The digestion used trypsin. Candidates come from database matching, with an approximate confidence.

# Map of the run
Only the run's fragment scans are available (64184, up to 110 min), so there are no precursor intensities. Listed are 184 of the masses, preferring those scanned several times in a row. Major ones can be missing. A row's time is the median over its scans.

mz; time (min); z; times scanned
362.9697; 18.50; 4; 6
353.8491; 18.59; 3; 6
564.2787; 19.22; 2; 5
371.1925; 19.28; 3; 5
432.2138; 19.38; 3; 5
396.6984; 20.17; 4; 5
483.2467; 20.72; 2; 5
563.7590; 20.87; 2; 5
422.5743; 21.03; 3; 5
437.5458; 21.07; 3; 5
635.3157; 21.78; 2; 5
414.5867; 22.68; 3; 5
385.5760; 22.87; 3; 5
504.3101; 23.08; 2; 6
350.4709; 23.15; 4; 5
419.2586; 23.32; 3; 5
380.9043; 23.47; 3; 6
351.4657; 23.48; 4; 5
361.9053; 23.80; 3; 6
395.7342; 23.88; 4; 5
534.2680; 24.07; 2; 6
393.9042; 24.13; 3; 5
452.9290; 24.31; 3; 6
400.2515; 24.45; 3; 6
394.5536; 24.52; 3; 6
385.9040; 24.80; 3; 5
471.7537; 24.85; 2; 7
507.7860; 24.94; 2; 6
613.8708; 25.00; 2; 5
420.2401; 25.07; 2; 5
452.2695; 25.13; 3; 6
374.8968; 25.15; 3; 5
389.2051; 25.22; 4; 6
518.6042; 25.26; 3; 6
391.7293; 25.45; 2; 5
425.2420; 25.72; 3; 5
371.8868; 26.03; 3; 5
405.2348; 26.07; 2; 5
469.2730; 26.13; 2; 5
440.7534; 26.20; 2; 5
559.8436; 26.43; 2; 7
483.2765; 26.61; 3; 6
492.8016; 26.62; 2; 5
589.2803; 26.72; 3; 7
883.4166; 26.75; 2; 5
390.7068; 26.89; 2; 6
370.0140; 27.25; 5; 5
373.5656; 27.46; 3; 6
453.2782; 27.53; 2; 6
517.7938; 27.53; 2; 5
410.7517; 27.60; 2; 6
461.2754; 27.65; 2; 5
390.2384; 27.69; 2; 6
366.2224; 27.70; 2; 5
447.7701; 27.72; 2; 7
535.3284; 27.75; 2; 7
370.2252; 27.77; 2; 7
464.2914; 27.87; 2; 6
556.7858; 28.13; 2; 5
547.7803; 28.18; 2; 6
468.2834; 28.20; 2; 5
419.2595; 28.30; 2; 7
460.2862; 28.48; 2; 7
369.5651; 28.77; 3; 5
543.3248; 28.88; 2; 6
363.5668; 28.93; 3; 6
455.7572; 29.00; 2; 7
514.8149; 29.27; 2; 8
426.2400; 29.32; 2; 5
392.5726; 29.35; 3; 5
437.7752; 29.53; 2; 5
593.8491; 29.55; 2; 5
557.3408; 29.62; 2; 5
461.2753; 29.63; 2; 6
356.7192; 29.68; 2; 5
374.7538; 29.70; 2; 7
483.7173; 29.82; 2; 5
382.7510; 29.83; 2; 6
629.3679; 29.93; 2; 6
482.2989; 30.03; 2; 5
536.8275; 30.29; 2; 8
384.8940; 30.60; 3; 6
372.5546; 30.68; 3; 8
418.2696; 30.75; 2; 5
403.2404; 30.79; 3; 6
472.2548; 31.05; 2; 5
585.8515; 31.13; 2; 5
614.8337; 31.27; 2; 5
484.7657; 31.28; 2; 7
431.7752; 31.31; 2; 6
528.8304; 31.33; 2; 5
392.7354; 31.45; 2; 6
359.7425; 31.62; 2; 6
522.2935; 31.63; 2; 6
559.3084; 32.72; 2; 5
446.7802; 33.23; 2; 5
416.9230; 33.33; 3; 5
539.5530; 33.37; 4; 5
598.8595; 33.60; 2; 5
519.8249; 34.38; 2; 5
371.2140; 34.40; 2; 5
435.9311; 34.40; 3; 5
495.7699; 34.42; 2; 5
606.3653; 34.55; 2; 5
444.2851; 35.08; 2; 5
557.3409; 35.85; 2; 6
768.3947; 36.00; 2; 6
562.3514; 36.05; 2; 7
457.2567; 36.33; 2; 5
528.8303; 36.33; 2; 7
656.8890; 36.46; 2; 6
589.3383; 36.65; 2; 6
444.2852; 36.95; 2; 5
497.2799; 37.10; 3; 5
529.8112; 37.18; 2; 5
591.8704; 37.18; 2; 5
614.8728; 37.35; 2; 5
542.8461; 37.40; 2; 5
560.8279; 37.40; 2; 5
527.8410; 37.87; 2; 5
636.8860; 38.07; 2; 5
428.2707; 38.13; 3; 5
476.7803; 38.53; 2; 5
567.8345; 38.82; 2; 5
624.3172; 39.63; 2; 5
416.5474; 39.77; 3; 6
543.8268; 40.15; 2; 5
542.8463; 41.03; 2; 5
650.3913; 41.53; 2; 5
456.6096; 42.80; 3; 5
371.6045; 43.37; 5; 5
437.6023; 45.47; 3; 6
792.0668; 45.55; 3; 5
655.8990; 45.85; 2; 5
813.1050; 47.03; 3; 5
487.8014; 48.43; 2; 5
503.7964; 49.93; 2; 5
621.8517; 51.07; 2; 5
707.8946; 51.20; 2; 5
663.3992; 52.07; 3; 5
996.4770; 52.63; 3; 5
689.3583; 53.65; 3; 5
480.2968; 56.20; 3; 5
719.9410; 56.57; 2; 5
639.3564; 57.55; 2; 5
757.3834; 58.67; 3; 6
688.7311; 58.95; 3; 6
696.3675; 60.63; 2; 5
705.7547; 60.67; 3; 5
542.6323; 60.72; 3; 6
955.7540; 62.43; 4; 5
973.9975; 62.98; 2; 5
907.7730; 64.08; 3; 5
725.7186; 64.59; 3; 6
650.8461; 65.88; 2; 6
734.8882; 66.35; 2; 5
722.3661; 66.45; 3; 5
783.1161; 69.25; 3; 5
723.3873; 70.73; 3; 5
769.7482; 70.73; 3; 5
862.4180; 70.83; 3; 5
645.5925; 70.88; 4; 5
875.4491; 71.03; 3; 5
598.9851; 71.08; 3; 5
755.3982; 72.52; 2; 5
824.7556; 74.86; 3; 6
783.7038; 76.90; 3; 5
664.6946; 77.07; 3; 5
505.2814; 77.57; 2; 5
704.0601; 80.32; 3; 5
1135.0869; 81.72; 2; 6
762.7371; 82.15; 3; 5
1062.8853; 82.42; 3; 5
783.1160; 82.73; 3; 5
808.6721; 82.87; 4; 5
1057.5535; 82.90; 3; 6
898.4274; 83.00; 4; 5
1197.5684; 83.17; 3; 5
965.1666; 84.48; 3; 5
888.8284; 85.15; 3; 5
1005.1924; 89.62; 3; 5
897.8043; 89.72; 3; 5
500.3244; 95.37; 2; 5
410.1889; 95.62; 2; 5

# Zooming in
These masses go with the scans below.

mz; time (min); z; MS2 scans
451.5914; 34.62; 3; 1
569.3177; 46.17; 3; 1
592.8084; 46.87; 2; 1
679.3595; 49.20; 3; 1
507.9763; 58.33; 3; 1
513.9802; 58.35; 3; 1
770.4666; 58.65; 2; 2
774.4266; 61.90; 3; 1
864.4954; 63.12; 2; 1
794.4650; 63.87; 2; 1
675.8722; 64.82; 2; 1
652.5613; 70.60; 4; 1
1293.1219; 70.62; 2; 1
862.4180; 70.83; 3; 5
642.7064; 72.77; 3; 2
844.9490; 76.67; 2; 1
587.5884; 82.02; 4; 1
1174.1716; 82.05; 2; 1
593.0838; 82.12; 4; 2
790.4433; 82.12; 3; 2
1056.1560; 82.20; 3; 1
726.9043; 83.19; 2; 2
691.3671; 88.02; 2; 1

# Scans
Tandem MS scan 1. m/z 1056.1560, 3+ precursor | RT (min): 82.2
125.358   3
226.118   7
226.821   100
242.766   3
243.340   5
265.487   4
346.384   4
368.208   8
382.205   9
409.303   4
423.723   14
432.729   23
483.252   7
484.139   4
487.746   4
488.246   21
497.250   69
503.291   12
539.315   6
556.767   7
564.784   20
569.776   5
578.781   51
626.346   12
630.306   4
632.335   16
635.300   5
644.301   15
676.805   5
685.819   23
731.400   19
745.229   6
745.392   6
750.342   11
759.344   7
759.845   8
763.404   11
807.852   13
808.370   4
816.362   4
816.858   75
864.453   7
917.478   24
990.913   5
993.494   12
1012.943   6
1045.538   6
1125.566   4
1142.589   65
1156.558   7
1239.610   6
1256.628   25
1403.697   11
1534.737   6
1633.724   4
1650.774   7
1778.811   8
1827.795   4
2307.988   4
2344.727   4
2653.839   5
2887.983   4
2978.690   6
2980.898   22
Top hit: [+304.2071]-AYSHTEYMTEDMFNPQWVETQVR, probability 0.99
Annotated peaks:
- 816.858: b11++
- 497.250: b6++
- 1142.589: y9+
- 578.781: b7++
- 1256.628: y10+
- 917.478: y7+
- 432.729: b5++
- 685.819: b9-H2O++
- 488.246: b6-H2O++
- 731.400: y6+
- 632.335: y5+
- 644.301: b8++
- 423.723: b5-H2O++
- 807.852: b11-H2O++
- 503.291: y4+
- 993.494: b6+
- 626.346: b3+
- 763.404: b4+
- 1403.697: y11+
- 750.342: b10-H2O++
- 382.205: b4++
- 1778.811: y14+
- 759.845: b10++ M+1
- 1156.558: b7+
- 864.453: b5+
- 226.118: int. PQ
- 759.344: b10++
- 1239.610: y10-NH3+
- 1012.943: b14++
- 539.315: b2+
- 745.392: b4-H2O+
- 1045.538: y8+
- 1534.737: y12+
- 635.300: b8-H2O++
- 569.776: b7-H2O++
- 1125.566: y9-NH3+

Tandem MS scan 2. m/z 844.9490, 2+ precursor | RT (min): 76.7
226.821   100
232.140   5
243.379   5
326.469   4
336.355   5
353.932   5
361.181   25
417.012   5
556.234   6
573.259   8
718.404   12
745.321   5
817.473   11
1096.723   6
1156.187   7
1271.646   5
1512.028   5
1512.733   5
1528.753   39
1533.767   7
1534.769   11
Top hit: [+304.2071]-NGIEVWLPDEGR, probability 0.90
Annotated peaks:
- 361.181: y3+
- 718.404: b4+
- 817.473: b5+
- 573.259: y5+
- 556.234: y5-NH3+
- 232.140: y2+

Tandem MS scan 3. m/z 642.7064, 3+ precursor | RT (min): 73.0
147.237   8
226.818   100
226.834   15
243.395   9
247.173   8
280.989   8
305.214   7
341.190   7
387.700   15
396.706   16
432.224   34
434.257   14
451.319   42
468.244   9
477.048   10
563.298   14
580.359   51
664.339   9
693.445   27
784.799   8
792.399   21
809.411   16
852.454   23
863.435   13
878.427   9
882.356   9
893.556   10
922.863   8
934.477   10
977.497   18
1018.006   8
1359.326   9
Top hit: [+304.2071]-EQ[+0.9840]TQAAVSLLEK[+304.2071], probability 0.99
Annotated peaks:
- 580.359: y2+
- 451.319: y1+
- 693.445: y3+
- 792.399: b4+
- 434.257: b1+
- 563.298: b2+
- 863.435: b5+
- 934.477: b6+
- 893.556: y5+
- 664.339: b3+
- 305.214: whole tag

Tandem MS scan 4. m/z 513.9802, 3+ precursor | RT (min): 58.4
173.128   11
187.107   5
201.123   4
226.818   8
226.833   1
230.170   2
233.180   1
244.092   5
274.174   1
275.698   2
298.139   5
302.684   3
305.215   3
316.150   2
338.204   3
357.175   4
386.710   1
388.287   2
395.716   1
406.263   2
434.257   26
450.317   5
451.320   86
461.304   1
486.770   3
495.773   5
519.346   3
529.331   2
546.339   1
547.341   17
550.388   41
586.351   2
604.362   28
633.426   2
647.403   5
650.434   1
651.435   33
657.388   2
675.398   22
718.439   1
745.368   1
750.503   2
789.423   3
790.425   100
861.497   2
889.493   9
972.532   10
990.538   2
Top hit: [+304.2071]-EIGADVTVK[+304.2071], probability 0.99
Annotated peaks:
- 790.425: b5+
- 451.320: y1+
- 550.388: y2+
- 651.435: y3+
- 604.362: b3+
- 434.257: b1+
- 675.398: b4+
- 547.341: b2+
- 173.128: int. VT-CO
- 972.532: b7-H2O+
- 889.493: b6+
- 298.139: int. DVT-H2O
- 244.092: int. GAD
- 647.403: a4+
- 357.175: int. IGAD
- 201.123: int. VT
- 305.215: whole tag
- 519.346: a2+
- 316.150: int. DVT
- 990.538: b7+
- 406.263: a1+
- 657.388: b4-H2O+
- 586.351: b3-H2O+
- 275.698: y2++
- 633.426: y3-H2O+
- 861.497: a6+
- 750.503: y4+
- 529.331: b2-H2O+

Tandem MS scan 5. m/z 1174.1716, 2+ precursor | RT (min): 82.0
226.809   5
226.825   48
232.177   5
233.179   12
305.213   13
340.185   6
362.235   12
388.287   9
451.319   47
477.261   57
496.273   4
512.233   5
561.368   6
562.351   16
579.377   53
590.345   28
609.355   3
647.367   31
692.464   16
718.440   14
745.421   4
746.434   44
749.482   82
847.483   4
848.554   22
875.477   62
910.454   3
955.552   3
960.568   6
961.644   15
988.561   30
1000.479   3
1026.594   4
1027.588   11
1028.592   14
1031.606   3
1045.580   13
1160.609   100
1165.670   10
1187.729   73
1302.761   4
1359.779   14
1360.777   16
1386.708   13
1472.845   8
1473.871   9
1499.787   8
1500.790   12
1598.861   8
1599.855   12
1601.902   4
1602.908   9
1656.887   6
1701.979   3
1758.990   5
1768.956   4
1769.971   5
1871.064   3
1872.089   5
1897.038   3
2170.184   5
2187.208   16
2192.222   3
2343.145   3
Top hit: [+304.2071]-GDLGVEIGDPELVGIQK[+304.2071], probability 0.99
Annotated peaks:
- 1160.609: b9+
- 749.482: y4+
- 1187.729: y8+
- 875.477: b6+
- 477.261: b2+
- 579.377: y2+
- 451.319: y1+
- 746.434: b5+
- 647.367: b4+
- 988.561: b7+
- 590.345: b3+
- 848.554: y5+
- 692.464: y3+
- 1360.777: y10+ M+1
- 562.351: a3+
- 718.440: a5+
- 1359.779: y10+
- 1386.708: b11+
- 305.213: whole tag
- 1045.580: b8+
- 362.235: b1+
- 1599.855: b13+ M+1
- 1500.790: b12+ M+1
- 1598.861: b13+
- 1499.787: b12+
- 340.185: int. PEL
- 960.568: a7+
- 561.368: y2-H2O+
- 1769.971: b15+ M+1
- 1302.761: y9+
- 847.483: a6+
- 1601.902: y12+
- 496.273: int. PELVG
- 1768.956: b15+
- 609.355: int. PELVGI
- 1871.064: y15+

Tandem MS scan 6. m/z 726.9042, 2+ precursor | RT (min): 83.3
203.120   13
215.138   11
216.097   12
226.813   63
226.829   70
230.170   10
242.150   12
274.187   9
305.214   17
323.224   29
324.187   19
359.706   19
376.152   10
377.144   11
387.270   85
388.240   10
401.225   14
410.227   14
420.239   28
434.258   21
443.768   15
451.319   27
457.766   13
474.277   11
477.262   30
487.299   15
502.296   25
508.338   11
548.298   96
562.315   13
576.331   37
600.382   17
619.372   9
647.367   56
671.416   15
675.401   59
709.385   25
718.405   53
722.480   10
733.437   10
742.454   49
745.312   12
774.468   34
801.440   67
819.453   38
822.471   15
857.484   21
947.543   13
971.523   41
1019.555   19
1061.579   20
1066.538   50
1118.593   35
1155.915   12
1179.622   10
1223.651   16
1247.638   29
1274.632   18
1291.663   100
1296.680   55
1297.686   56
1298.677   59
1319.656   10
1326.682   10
Top hit: [+304.2071]-EQFLEDLVR, probability 0.99
Annotated peaks:
- 387.270: y3+
- 1066.538: b6+
- 709.385: b3+
- 502.296: y4+
- 434.258: b1+
- 1019.555: y8+
- 305.214: whole tag
- 822.471: b4+
- 562.315: b2+
- 1179.622: b7+
- 274.187: y2+
Probable co-eluting peptide: [+304.2071]-DQVATLEFNDAALQALR, charge 3, m/z 727.06; its peaks: y4+ 487.299, b2+ 548.298, y5+ 600.382, b3+ 647.367, y6+ 671.416, b4+ 718.405, y7+ 742.454, b5+ 819.453, y8+ 857.484, y9+ 971.523, b7+ 1061.579, y10+ 1118.593, y11+ 1247.638

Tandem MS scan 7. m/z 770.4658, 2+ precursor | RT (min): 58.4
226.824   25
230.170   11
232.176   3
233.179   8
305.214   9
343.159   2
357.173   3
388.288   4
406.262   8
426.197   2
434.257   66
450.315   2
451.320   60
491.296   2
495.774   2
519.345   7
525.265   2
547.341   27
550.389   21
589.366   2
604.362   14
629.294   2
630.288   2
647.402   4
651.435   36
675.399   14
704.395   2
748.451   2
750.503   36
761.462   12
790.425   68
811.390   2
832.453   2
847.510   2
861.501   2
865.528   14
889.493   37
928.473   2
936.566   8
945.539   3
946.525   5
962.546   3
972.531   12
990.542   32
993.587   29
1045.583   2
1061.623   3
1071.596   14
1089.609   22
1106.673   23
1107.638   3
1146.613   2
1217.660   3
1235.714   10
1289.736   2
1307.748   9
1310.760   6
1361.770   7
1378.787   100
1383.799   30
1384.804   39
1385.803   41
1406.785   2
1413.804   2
The same neutral mass as scan 4, in a different charge state and at about the same time. Shared peaks include scan 4's b4+, b5+, b6+, b7+, y1+, y2+, y3+ and y4+.
Top hit: [+304.2071]-EIGADVTVK[+304.2071], probability 0.99
Annotated peaks:
- 790.425: b5+
- 434.257: b1+
- 451.320: y1+
- 889.493: b6+
- 651.435: y3+
- 750.503: y4+
- 990.542: b7+
- 993.587: y7+
- 547.341: b2+
- 1106.673: y8+
- 1089.609: b8+
- 550.389: y2+
- 675.399: b4+
- 604.362: b3+
- 1071.596: b8-H2O+
- 865.528: y5+
- 761.462: p-H2O++
- 972.531: b7-H2O+
- 305.214: whole tag
- 936.566: y6+
- 406.262: a1+
- 519.345: a2+
- 647.402: a4+
- 962.546: a7+
- 861.501: a6+
- 343.159: int. GADV

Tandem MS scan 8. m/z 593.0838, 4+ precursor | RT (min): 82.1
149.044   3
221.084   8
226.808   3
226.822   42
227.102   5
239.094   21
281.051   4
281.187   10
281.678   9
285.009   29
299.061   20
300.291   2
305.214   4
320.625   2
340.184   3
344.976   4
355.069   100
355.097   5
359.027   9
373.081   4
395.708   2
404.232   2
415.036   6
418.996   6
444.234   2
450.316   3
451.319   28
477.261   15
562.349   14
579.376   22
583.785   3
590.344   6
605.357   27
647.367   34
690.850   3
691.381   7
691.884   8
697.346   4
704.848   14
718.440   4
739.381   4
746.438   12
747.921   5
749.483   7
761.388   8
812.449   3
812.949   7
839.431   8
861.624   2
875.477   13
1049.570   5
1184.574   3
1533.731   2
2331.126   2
Relative to scan 5, the neutral mass is about 21.98 Da heavier. Recurring here: scan 5's b2+, b3+, b4+, b5+, b6+, y1+, y2+ and y4+.
Top hit: [+304.2071]-GDLGVEIGDPELVGIQK[+304.2071] and a sodium ion in place of a proton (+21.982 Da), position not fixed by the fragments, probability 0.90
Annotated peaks:
- 647.367: b4+
- 451.319: y1+
- 605.357: y8++
- 579.376: y2+
- 477.261: b2+
- 562.349: a3+
- 875.477: b6+
- 746.438: b5+
- 281.678: y2-NH3++
- 691.884: y10++ M+1
- 691.381: y10++
- 749.483: y4+
- 590.344: b3+
- 747.921: y11++
- 718.440: a5+
- 305.214: whole tag
- 812.449: y12++

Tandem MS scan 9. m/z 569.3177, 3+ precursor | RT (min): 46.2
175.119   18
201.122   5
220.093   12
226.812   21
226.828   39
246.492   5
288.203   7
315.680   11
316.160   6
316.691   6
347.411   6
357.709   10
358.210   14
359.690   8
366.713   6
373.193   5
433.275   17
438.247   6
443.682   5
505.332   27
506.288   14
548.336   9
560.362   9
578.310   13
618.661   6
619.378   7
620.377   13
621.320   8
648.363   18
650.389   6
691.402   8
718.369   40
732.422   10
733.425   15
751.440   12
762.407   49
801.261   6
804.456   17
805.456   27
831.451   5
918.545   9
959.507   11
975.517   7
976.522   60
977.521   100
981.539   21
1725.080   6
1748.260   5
Top hit: unidentified

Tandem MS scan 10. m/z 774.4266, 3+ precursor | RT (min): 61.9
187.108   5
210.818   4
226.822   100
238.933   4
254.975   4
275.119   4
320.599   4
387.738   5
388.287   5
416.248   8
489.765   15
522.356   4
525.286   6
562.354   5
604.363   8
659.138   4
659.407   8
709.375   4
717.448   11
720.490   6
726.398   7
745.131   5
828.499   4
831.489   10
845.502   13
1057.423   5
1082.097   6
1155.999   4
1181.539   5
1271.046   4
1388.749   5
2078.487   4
Top hit: [+304.2071]-GEILGGM[+15.9949]AAVEQPEK[+304.2071]PA, probability 0.90
Annotated peaks:
- 845.502: y5+
- 717.448: b4+
- 831.489: b6+
- 604.363: b3+
- 187.108: y2+

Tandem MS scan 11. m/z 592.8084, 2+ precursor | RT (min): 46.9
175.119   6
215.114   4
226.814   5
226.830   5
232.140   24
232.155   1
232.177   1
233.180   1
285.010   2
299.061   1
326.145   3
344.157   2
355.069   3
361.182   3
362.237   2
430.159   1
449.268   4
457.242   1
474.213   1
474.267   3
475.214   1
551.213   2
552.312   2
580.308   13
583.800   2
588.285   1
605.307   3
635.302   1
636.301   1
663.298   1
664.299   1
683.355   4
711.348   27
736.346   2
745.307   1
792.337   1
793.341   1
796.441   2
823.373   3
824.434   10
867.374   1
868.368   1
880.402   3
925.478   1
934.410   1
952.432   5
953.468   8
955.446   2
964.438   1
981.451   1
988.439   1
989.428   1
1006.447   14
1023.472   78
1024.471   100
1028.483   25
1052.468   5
Top hit: [+304.2071]-GSMMIEGR, probability 0.99
Annotated peaks:
- 711.348: b4+
- 232.140: y2+
- 580.308: b3+
- 824.434: b5+
- 953.468: b6+
- 175.119: y1+
- 215.114: y2-NH3+
- 683.355: a4+
- 449.268: b2+
- 474.267: y4+
- 823.373: y7+
- 605.307: y5+
- 361.182: y3+
- 736.346: y6+
- 362.237: b1+
- 796.441: a5+
- 583.800: p-H2O++
- 344.157: y3-NH3+
- 552.312: a3+
- 457.242: y4-NH3+
- 925.478: a6+
- 588.285: y5-NH3+

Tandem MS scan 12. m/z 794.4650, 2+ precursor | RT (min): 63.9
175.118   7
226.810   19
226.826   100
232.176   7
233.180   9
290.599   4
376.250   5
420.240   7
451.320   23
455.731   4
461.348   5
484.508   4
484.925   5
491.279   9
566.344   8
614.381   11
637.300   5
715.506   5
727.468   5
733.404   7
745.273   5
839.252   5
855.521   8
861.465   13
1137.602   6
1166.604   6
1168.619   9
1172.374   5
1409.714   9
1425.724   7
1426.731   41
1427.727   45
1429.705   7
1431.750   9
Top hit: [+304.2071]-ADEIQIYK[+304.2071], probability 0.99
Annotated peaks:
- 451.320: y1+
- 861.465: b5+
- 614.381: y2+
- 491.279: b2+
- 855.521: y4+
- 733.404: b4+
- 1137.602: b7+
- 727.468: y3+
- 376.250: b1+

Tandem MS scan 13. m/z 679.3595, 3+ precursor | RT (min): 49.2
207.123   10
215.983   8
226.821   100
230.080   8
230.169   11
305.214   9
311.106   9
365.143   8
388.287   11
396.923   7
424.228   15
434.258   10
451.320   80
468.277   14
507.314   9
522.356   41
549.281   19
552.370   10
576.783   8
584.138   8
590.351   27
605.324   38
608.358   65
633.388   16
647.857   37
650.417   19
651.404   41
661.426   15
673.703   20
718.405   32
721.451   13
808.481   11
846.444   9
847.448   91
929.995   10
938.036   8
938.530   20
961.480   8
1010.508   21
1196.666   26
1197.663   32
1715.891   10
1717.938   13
Top hit: [+304.2071]-EGNLEYM[+15.9949]ASAQAK[+304.2071], probability 0.99
Annotated peaks:
- 847.448: b5+
- 451.320: y1+
- 522.356: y2+
- 605.324: b3+
- 718.405: b4+
- 1010.508: b6+
- 650.417: y3+
- 633.388: y3-NH3+
- 721.451: y4+
- 808.481: y5+
- 434.258: b1+
- 305.214: whole tag

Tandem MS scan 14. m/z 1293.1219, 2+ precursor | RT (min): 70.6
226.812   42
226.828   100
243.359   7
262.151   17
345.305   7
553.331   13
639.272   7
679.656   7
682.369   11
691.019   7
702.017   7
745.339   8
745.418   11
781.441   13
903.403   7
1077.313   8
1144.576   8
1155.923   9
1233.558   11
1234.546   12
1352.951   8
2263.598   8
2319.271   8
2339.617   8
Top hit: [+304.2071]-TFEVLATNGDTHLGGEDFDSR, probability 0.90
Annotated peaks:
- 262.151: y2+
- 781.441: b4+
- 553.331: b2+
- 682.369: b3+
- 1233.558: y11+
- 639.272: y5+

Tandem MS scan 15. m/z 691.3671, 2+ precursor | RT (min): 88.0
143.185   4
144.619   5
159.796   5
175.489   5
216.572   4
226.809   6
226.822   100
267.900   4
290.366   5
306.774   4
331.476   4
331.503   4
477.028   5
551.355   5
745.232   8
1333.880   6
Top hit: not identified

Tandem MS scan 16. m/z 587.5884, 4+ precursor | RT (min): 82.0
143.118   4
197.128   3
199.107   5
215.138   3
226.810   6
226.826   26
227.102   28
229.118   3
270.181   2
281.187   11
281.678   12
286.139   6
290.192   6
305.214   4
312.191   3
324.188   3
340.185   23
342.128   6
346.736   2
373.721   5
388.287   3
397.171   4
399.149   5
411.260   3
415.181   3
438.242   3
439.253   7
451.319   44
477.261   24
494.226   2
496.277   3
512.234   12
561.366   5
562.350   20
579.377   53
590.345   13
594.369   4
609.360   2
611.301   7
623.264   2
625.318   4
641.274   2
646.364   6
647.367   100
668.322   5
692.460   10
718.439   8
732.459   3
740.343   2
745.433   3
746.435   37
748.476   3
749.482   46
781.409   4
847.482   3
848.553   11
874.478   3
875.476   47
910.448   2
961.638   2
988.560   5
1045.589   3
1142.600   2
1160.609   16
Same neutral mass as scan 5, at another charge and at about the same time. The peaks in common include scan 5's b7+, b8+, b9+, y1+, y2+, y3+, y4+ and y5+.
Top hit: [+304.2071]-GDLGVEIGDPELVGIQK[+304.2071], probability 0.99
Annotated peaks:
- 647.367: b4+
- 579.377: y2+
- 875.476: b6+
- 749.482: y4+
- 451.319: y1+
- 746.435: b5+
- 227.102: int. PE
- 477.261: b2+
- 340.185: int. PEL
- 562.350: a3+
- 1160.609: b9+
- 590.345: b3+
- 281.678: y2-NH3++
- 848.553: y5+
- 692.460: y3+
- 718.439: a5+
- 439.253: int. PELV
- 342.128: int. DPE
- 286.139: int. DLG
- 290.192: y2++
- 399.149: int. GDPE
- 988.560: b7+
- 561.366: y2-H2O+
- 199.107: int. PE-CO
- 594.369: y8++
- 305.214: whole tag
- 1045.589: b8+
- 229.118: int. DL
- 496.277: int. PELVG
- 732.459: y4-NH3+
- 415.181: int. EIGD
- 847.482: a6+
- 961.638: y6+
- 270.181: int. LGV
- 609.360: int. PELVGI
- 346.736: y3++
- 1142.600: b9-H2O+

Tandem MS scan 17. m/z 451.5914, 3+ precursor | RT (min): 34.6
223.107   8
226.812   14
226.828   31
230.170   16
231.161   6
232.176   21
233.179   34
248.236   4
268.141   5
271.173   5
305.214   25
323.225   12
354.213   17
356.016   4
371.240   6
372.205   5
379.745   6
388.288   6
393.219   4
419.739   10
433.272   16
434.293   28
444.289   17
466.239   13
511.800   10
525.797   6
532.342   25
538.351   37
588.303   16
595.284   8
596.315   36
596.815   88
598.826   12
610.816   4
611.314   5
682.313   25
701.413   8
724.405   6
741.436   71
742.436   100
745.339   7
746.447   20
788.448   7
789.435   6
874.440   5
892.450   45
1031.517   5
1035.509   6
Top hit: [+304.2071]-RPLSEYQR, probability 0.90
Annotated peaks:
- 892.450: y7+
- 305.214: whole tag
- 682.313: y5+
- 466.239: y3+
- 595.284: y4+
- 525.797: b6++
- 231.161: b1++
- 379.745: b4++
- 271.173: b2-NH3++
- 874.440: y7-H2O+

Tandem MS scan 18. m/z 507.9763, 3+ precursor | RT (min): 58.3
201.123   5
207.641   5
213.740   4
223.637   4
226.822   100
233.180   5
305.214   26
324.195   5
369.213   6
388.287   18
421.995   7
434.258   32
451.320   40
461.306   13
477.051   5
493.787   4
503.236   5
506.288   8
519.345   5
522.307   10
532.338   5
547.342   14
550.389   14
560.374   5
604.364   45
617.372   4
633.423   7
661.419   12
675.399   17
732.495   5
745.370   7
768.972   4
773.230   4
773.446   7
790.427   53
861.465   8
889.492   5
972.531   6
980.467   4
Compared with scan 7, the neutral mass is about 18.01 Da lighter. Shared peaks include scan 7's b1+, b2+, b3+, b4+, b5+, b6+, y1+ and y2+. Shifted by that mass: that scan's b7+ to 972.531, y3+ to 633.423, y4+ to 732.495.
Top hit: [+304.2071]-EIGADVT[-18.0106]VK[+304.2071], probability 0.90
Annotated peaks:
- 790.427: b5+
- 604.364: b3+
- 451.320: y1+
- 434.258: b1+
- 305.214: whole tag
- 675.399: b4+
- 550.389: y2+
- 547.342: b2+
- 633.423: y3+
- 972.531: b7+
- 732.495: y4+
- 889.492: b6+
- 519.345: a2+

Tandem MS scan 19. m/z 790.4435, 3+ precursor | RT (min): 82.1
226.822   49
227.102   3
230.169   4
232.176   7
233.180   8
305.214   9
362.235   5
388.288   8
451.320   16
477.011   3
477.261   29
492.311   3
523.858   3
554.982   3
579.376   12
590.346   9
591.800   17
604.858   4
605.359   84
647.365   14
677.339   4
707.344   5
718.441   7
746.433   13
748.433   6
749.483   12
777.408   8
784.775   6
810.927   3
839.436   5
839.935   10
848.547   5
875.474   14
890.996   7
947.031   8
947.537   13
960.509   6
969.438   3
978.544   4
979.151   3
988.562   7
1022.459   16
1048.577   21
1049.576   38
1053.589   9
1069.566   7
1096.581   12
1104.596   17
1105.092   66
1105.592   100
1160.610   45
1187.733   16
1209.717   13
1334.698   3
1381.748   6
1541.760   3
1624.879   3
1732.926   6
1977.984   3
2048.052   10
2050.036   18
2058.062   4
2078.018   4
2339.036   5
Same neutral mass as scan 8, in a different charge state and at about the same time. Shared peaks include scan 8's b3+, b4+, b5+, b6+, y1+, y2+, y4+ and y8++.
Top hit: [+304.2071]-GDLGVEIGDPELVGIQK[+304.2071] and a sodium ion in place of a proton (+21.982 Da), position not fixed by the fragments, probability 0.90
Annotated peaks:
- 605.359: y8++
- 1160.610: b9+
- 477.261: b2+
- 451.320: y1+
- 647.365: b4+
- 875.474: b6+
- 1209.717: y8+
- 746.433: b5+
- 947.537: y15++ M+1
- 579.376: y2+
- 749.483: y4+
- 305.214: whole tag
- 590.346: b3+
- 947.031: y15++
- 718.441: a5+
- 988.562: b7+
- 784.775: p-NH3+++
- 1381.748: y10+
- 362.235: b1+
- 848.547: y5+

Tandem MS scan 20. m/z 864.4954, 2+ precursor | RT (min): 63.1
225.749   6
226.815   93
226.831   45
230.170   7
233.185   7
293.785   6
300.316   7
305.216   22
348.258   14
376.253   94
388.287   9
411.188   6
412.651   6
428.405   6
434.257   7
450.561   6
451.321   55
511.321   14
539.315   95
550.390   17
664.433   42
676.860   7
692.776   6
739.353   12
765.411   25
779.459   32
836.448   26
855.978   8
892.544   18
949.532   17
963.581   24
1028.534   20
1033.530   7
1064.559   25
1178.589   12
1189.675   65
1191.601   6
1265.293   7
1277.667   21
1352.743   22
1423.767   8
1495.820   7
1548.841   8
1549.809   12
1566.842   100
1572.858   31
Top hit: [+304.2071]-AYPEALDNVK[+304.2071], probability 0.99
Annotated peaks:
- 539.315: b2+
- 376.253: b1+
- 1189.675: y8+
- 451.321: y1+
- 664.433: y3+
- 779.459: y4+
- 836.448: b5+
- 765.411: b4+
- 1064.559: b7+
- 963.581: y6+
- 305.216: whole tag
- 1352.743: y9+
- 1277.667: b9+
- 892.544: y5+
- 550.390: y2+
- 949.532: b6+
- 348.258: a1+
- 511.321: a2+
- 855.978: p-NH3++

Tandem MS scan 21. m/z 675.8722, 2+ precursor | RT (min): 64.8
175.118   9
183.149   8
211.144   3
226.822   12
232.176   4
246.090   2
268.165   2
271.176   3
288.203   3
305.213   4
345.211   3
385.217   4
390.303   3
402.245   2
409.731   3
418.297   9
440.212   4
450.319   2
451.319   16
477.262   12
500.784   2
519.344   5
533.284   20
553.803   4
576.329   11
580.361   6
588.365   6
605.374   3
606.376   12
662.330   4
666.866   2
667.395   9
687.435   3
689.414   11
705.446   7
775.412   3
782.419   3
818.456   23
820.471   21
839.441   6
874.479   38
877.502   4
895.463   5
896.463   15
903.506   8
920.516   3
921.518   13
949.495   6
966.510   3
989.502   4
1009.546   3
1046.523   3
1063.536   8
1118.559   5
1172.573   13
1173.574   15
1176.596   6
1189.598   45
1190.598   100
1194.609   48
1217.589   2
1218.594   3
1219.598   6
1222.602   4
Top hit: [+304.2071]-GDVLEMNIR, probability 0.99
Annotated peaks:
- 874.479: y7+
- 818.456: b5+
- 533.284: y4+
- 477.262: b2+
- 689.414: b4+
- 576.329: b3+
- 175.118: y1+
- 1063.536: b7+
- 949.495: b6+
- 385.217: y3-NH3+
- 989.502: y8+
- 662.330: y5+
- 305.213: whole tag
- 775.412: y6+
- 271.176: y2-NH3+
- 288.203: y2+
- 402.245: y3+
- 666.866: p-H2O++
Probable co-eluting peptide: [+304.2071]-ITSVDTPLGGDSEK[+304.2071], charge 3, m/z 676.38; its peaks: y1+ 451.319, b2+ 519.344, y2+ 580.361, b3+ 606.376, y3+ 667.395, b4+ 705.446, y4+ 782.419, b5+ 820.471, y5+ 839.441, y6+ 896.463, b6+ 921.518, y7+ 1009.546

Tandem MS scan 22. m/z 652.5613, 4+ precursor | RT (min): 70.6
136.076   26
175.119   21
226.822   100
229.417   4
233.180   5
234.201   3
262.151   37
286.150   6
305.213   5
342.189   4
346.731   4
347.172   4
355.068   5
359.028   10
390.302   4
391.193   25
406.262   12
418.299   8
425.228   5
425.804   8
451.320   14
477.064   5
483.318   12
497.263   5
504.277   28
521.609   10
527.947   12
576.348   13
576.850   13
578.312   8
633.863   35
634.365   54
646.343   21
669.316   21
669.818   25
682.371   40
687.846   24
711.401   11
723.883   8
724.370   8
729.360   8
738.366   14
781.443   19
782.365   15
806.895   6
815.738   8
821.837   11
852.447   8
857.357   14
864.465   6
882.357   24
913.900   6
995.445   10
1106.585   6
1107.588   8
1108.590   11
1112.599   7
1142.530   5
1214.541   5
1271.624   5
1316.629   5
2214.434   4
Top hit: [+304.2071]-TFEVLATNGDTHLGGEDFDSR + a sodium ion in place of a proton (+21.982 Da) (site open), probability 0.40; or other, probability 0.60
Annotated peaks:
- 682.371: b3+
- 262.151: y2+
- 882.357: y8+
- 175.119: y1+
- 781.443: b4+
- 857.357: y16++
- 406.262: b1+
- 821.837: y15++
- 995.445: y9+
- 913.900: y17++
- 806.895: b12++
- 305.213: whole tag

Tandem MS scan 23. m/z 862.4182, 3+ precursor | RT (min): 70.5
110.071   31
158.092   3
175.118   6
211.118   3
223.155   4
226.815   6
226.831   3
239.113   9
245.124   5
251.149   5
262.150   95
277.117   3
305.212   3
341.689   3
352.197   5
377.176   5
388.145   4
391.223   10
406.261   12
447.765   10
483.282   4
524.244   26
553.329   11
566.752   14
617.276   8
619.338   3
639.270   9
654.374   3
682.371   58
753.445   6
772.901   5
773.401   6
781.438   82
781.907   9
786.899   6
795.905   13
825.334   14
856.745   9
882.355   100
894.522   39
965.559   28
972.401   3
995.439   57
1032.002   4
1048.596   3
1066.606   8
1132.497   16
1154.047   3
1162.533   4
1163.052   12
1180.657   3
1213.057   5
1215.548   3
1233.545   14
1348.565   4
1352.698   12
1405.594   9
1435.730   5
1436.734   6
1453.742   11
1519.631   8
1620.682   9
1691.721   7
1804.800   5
Same neutral mass as scan 14, at another charge and at about the same time. Recurring here: scan 14's b2+, b3+, b4+, y2+, y5+ and y11+.
Top hit: [+304.2071]-TFEVLATNGDTHLGGEDFDSR, probability 0.99
Annotated peaks:
- 882.355: y8+
- 262.150: y2+
- 781.438: b4+
- 682.371: b3+
- 995.439: y9+
- 894.522: b5+
- 110.071: immonium H
- 965.559: b6+
- 524.244: y4+
- 1132.497: y10+
- 566.752: y10++
- 825.334: y7+
- 1233.545: y11+
- 795.905: b12++
- 406.261: b1+
- 1352.698: b10+
- 1453.742: b11+
- 553.329: b2+
- 639.270: y5+
- 1620.682: y15+
- 1405.594: y13+
- 856.745: p-NH3+++
- 239.113: int. TH
- 1066.606: b7+
- 617.276: y11++
- 1519.631: y14+
- 1691.721: y16+
- 753.445: a4+
- 786.899: b12-H2O++
- 1436.734: b11-H2O+ M+1
- 175.118: y1+
- 377.176: y3+
- 352.197: int. THL
- 251.149: int. HL
- 245.124: y2-NH3+
- 1435.730: b11-H2O+
- 1804.800: y17+
- 223.155: int. HL-CO
- 388.145: int. TNGD
- 1348.565: y12+
- 654.374: a3+
- 277.117: int. FE
- 1048.596: b7-H2O+
- 1154.047: b19-NH3++
- 1180.657: b8+
- 211.118: int. TH-CO
- 158.092: y1-NH3+
- 305.212: whole tag

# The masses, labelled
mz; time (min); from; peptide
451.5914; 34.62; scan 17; [+304.2071]-RPLSEYQR
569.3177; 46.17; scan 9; unknown
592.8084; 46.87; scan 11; [+304.2071]-GSMMIEGR
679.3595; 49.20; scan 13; [+304.2071]-EGNLEYM[+15.9949]ASAQAK[+304.2071]
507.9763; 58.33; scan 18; [+304.2071]-EIGADVT[-18.0106]VK[+304.2071]
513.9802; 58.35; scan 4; [+304.2071]-EIGADVTVK[+304.2071]
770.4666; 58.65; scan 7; [+304.2071]-EIGADVTVK[+304.2071]
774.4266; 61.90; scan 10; [+304.2071]-GEILGGM[+15.9949]AAVEQPEK[+304.2071]PA
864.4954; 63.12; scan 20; [+304.2071]-AYPEALDNVK[+304.2071]
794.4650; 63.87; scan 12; [+304.2071]-ADEIQIYK[+304.2071]
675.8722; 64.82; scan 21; [+304.2071]-GDVLEMNIR
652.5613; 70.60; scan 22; [+304.2071]-TFEVLATNGDTHLGGEDFDSR + a sodium ion in place of a proton (+21.982 Da) (site open) (only a guess)
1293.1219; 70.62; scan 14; [+304.2071]-TFEVLATNGDTHLGGEDFDSR
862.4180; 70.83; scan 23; [+304.2071]-TFEVLATNGDTHLGGEDFDSR
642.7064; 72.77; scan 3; [+304.2071]-EQ[+0.9840]TQAAVSLLEK[+304.2071]
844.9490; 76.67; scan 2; [+304.2071]-NGIEVWLPDEGR
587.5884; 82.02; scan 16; [+304.2071]-GDLGVEIGDPELVGIQK[+304.2071]
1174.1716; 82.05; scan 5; [+304.2071]-GDLGVEIGDPELVGIQK[+304.2071]
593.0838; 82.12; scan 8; [+304.2071]-GDLGVEIGDPELVGIQK[+304.2071], carrying a sodium ion in place of a proton (+21.982 Da) at an undetermined site
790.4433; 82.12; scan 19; [+304.2071]-GDLGVEIGDPELVGIQK[+304.2071] with a sodium ion in place of a proton (+21.982 Da) (unlocalised)
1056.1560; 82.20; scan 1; [+304.2071]-AYSHTEYMTEDMFNPQWVETQVR
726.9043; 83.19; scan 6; [+304.2071]-EQFLEDLVR
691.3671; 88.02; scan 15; unknown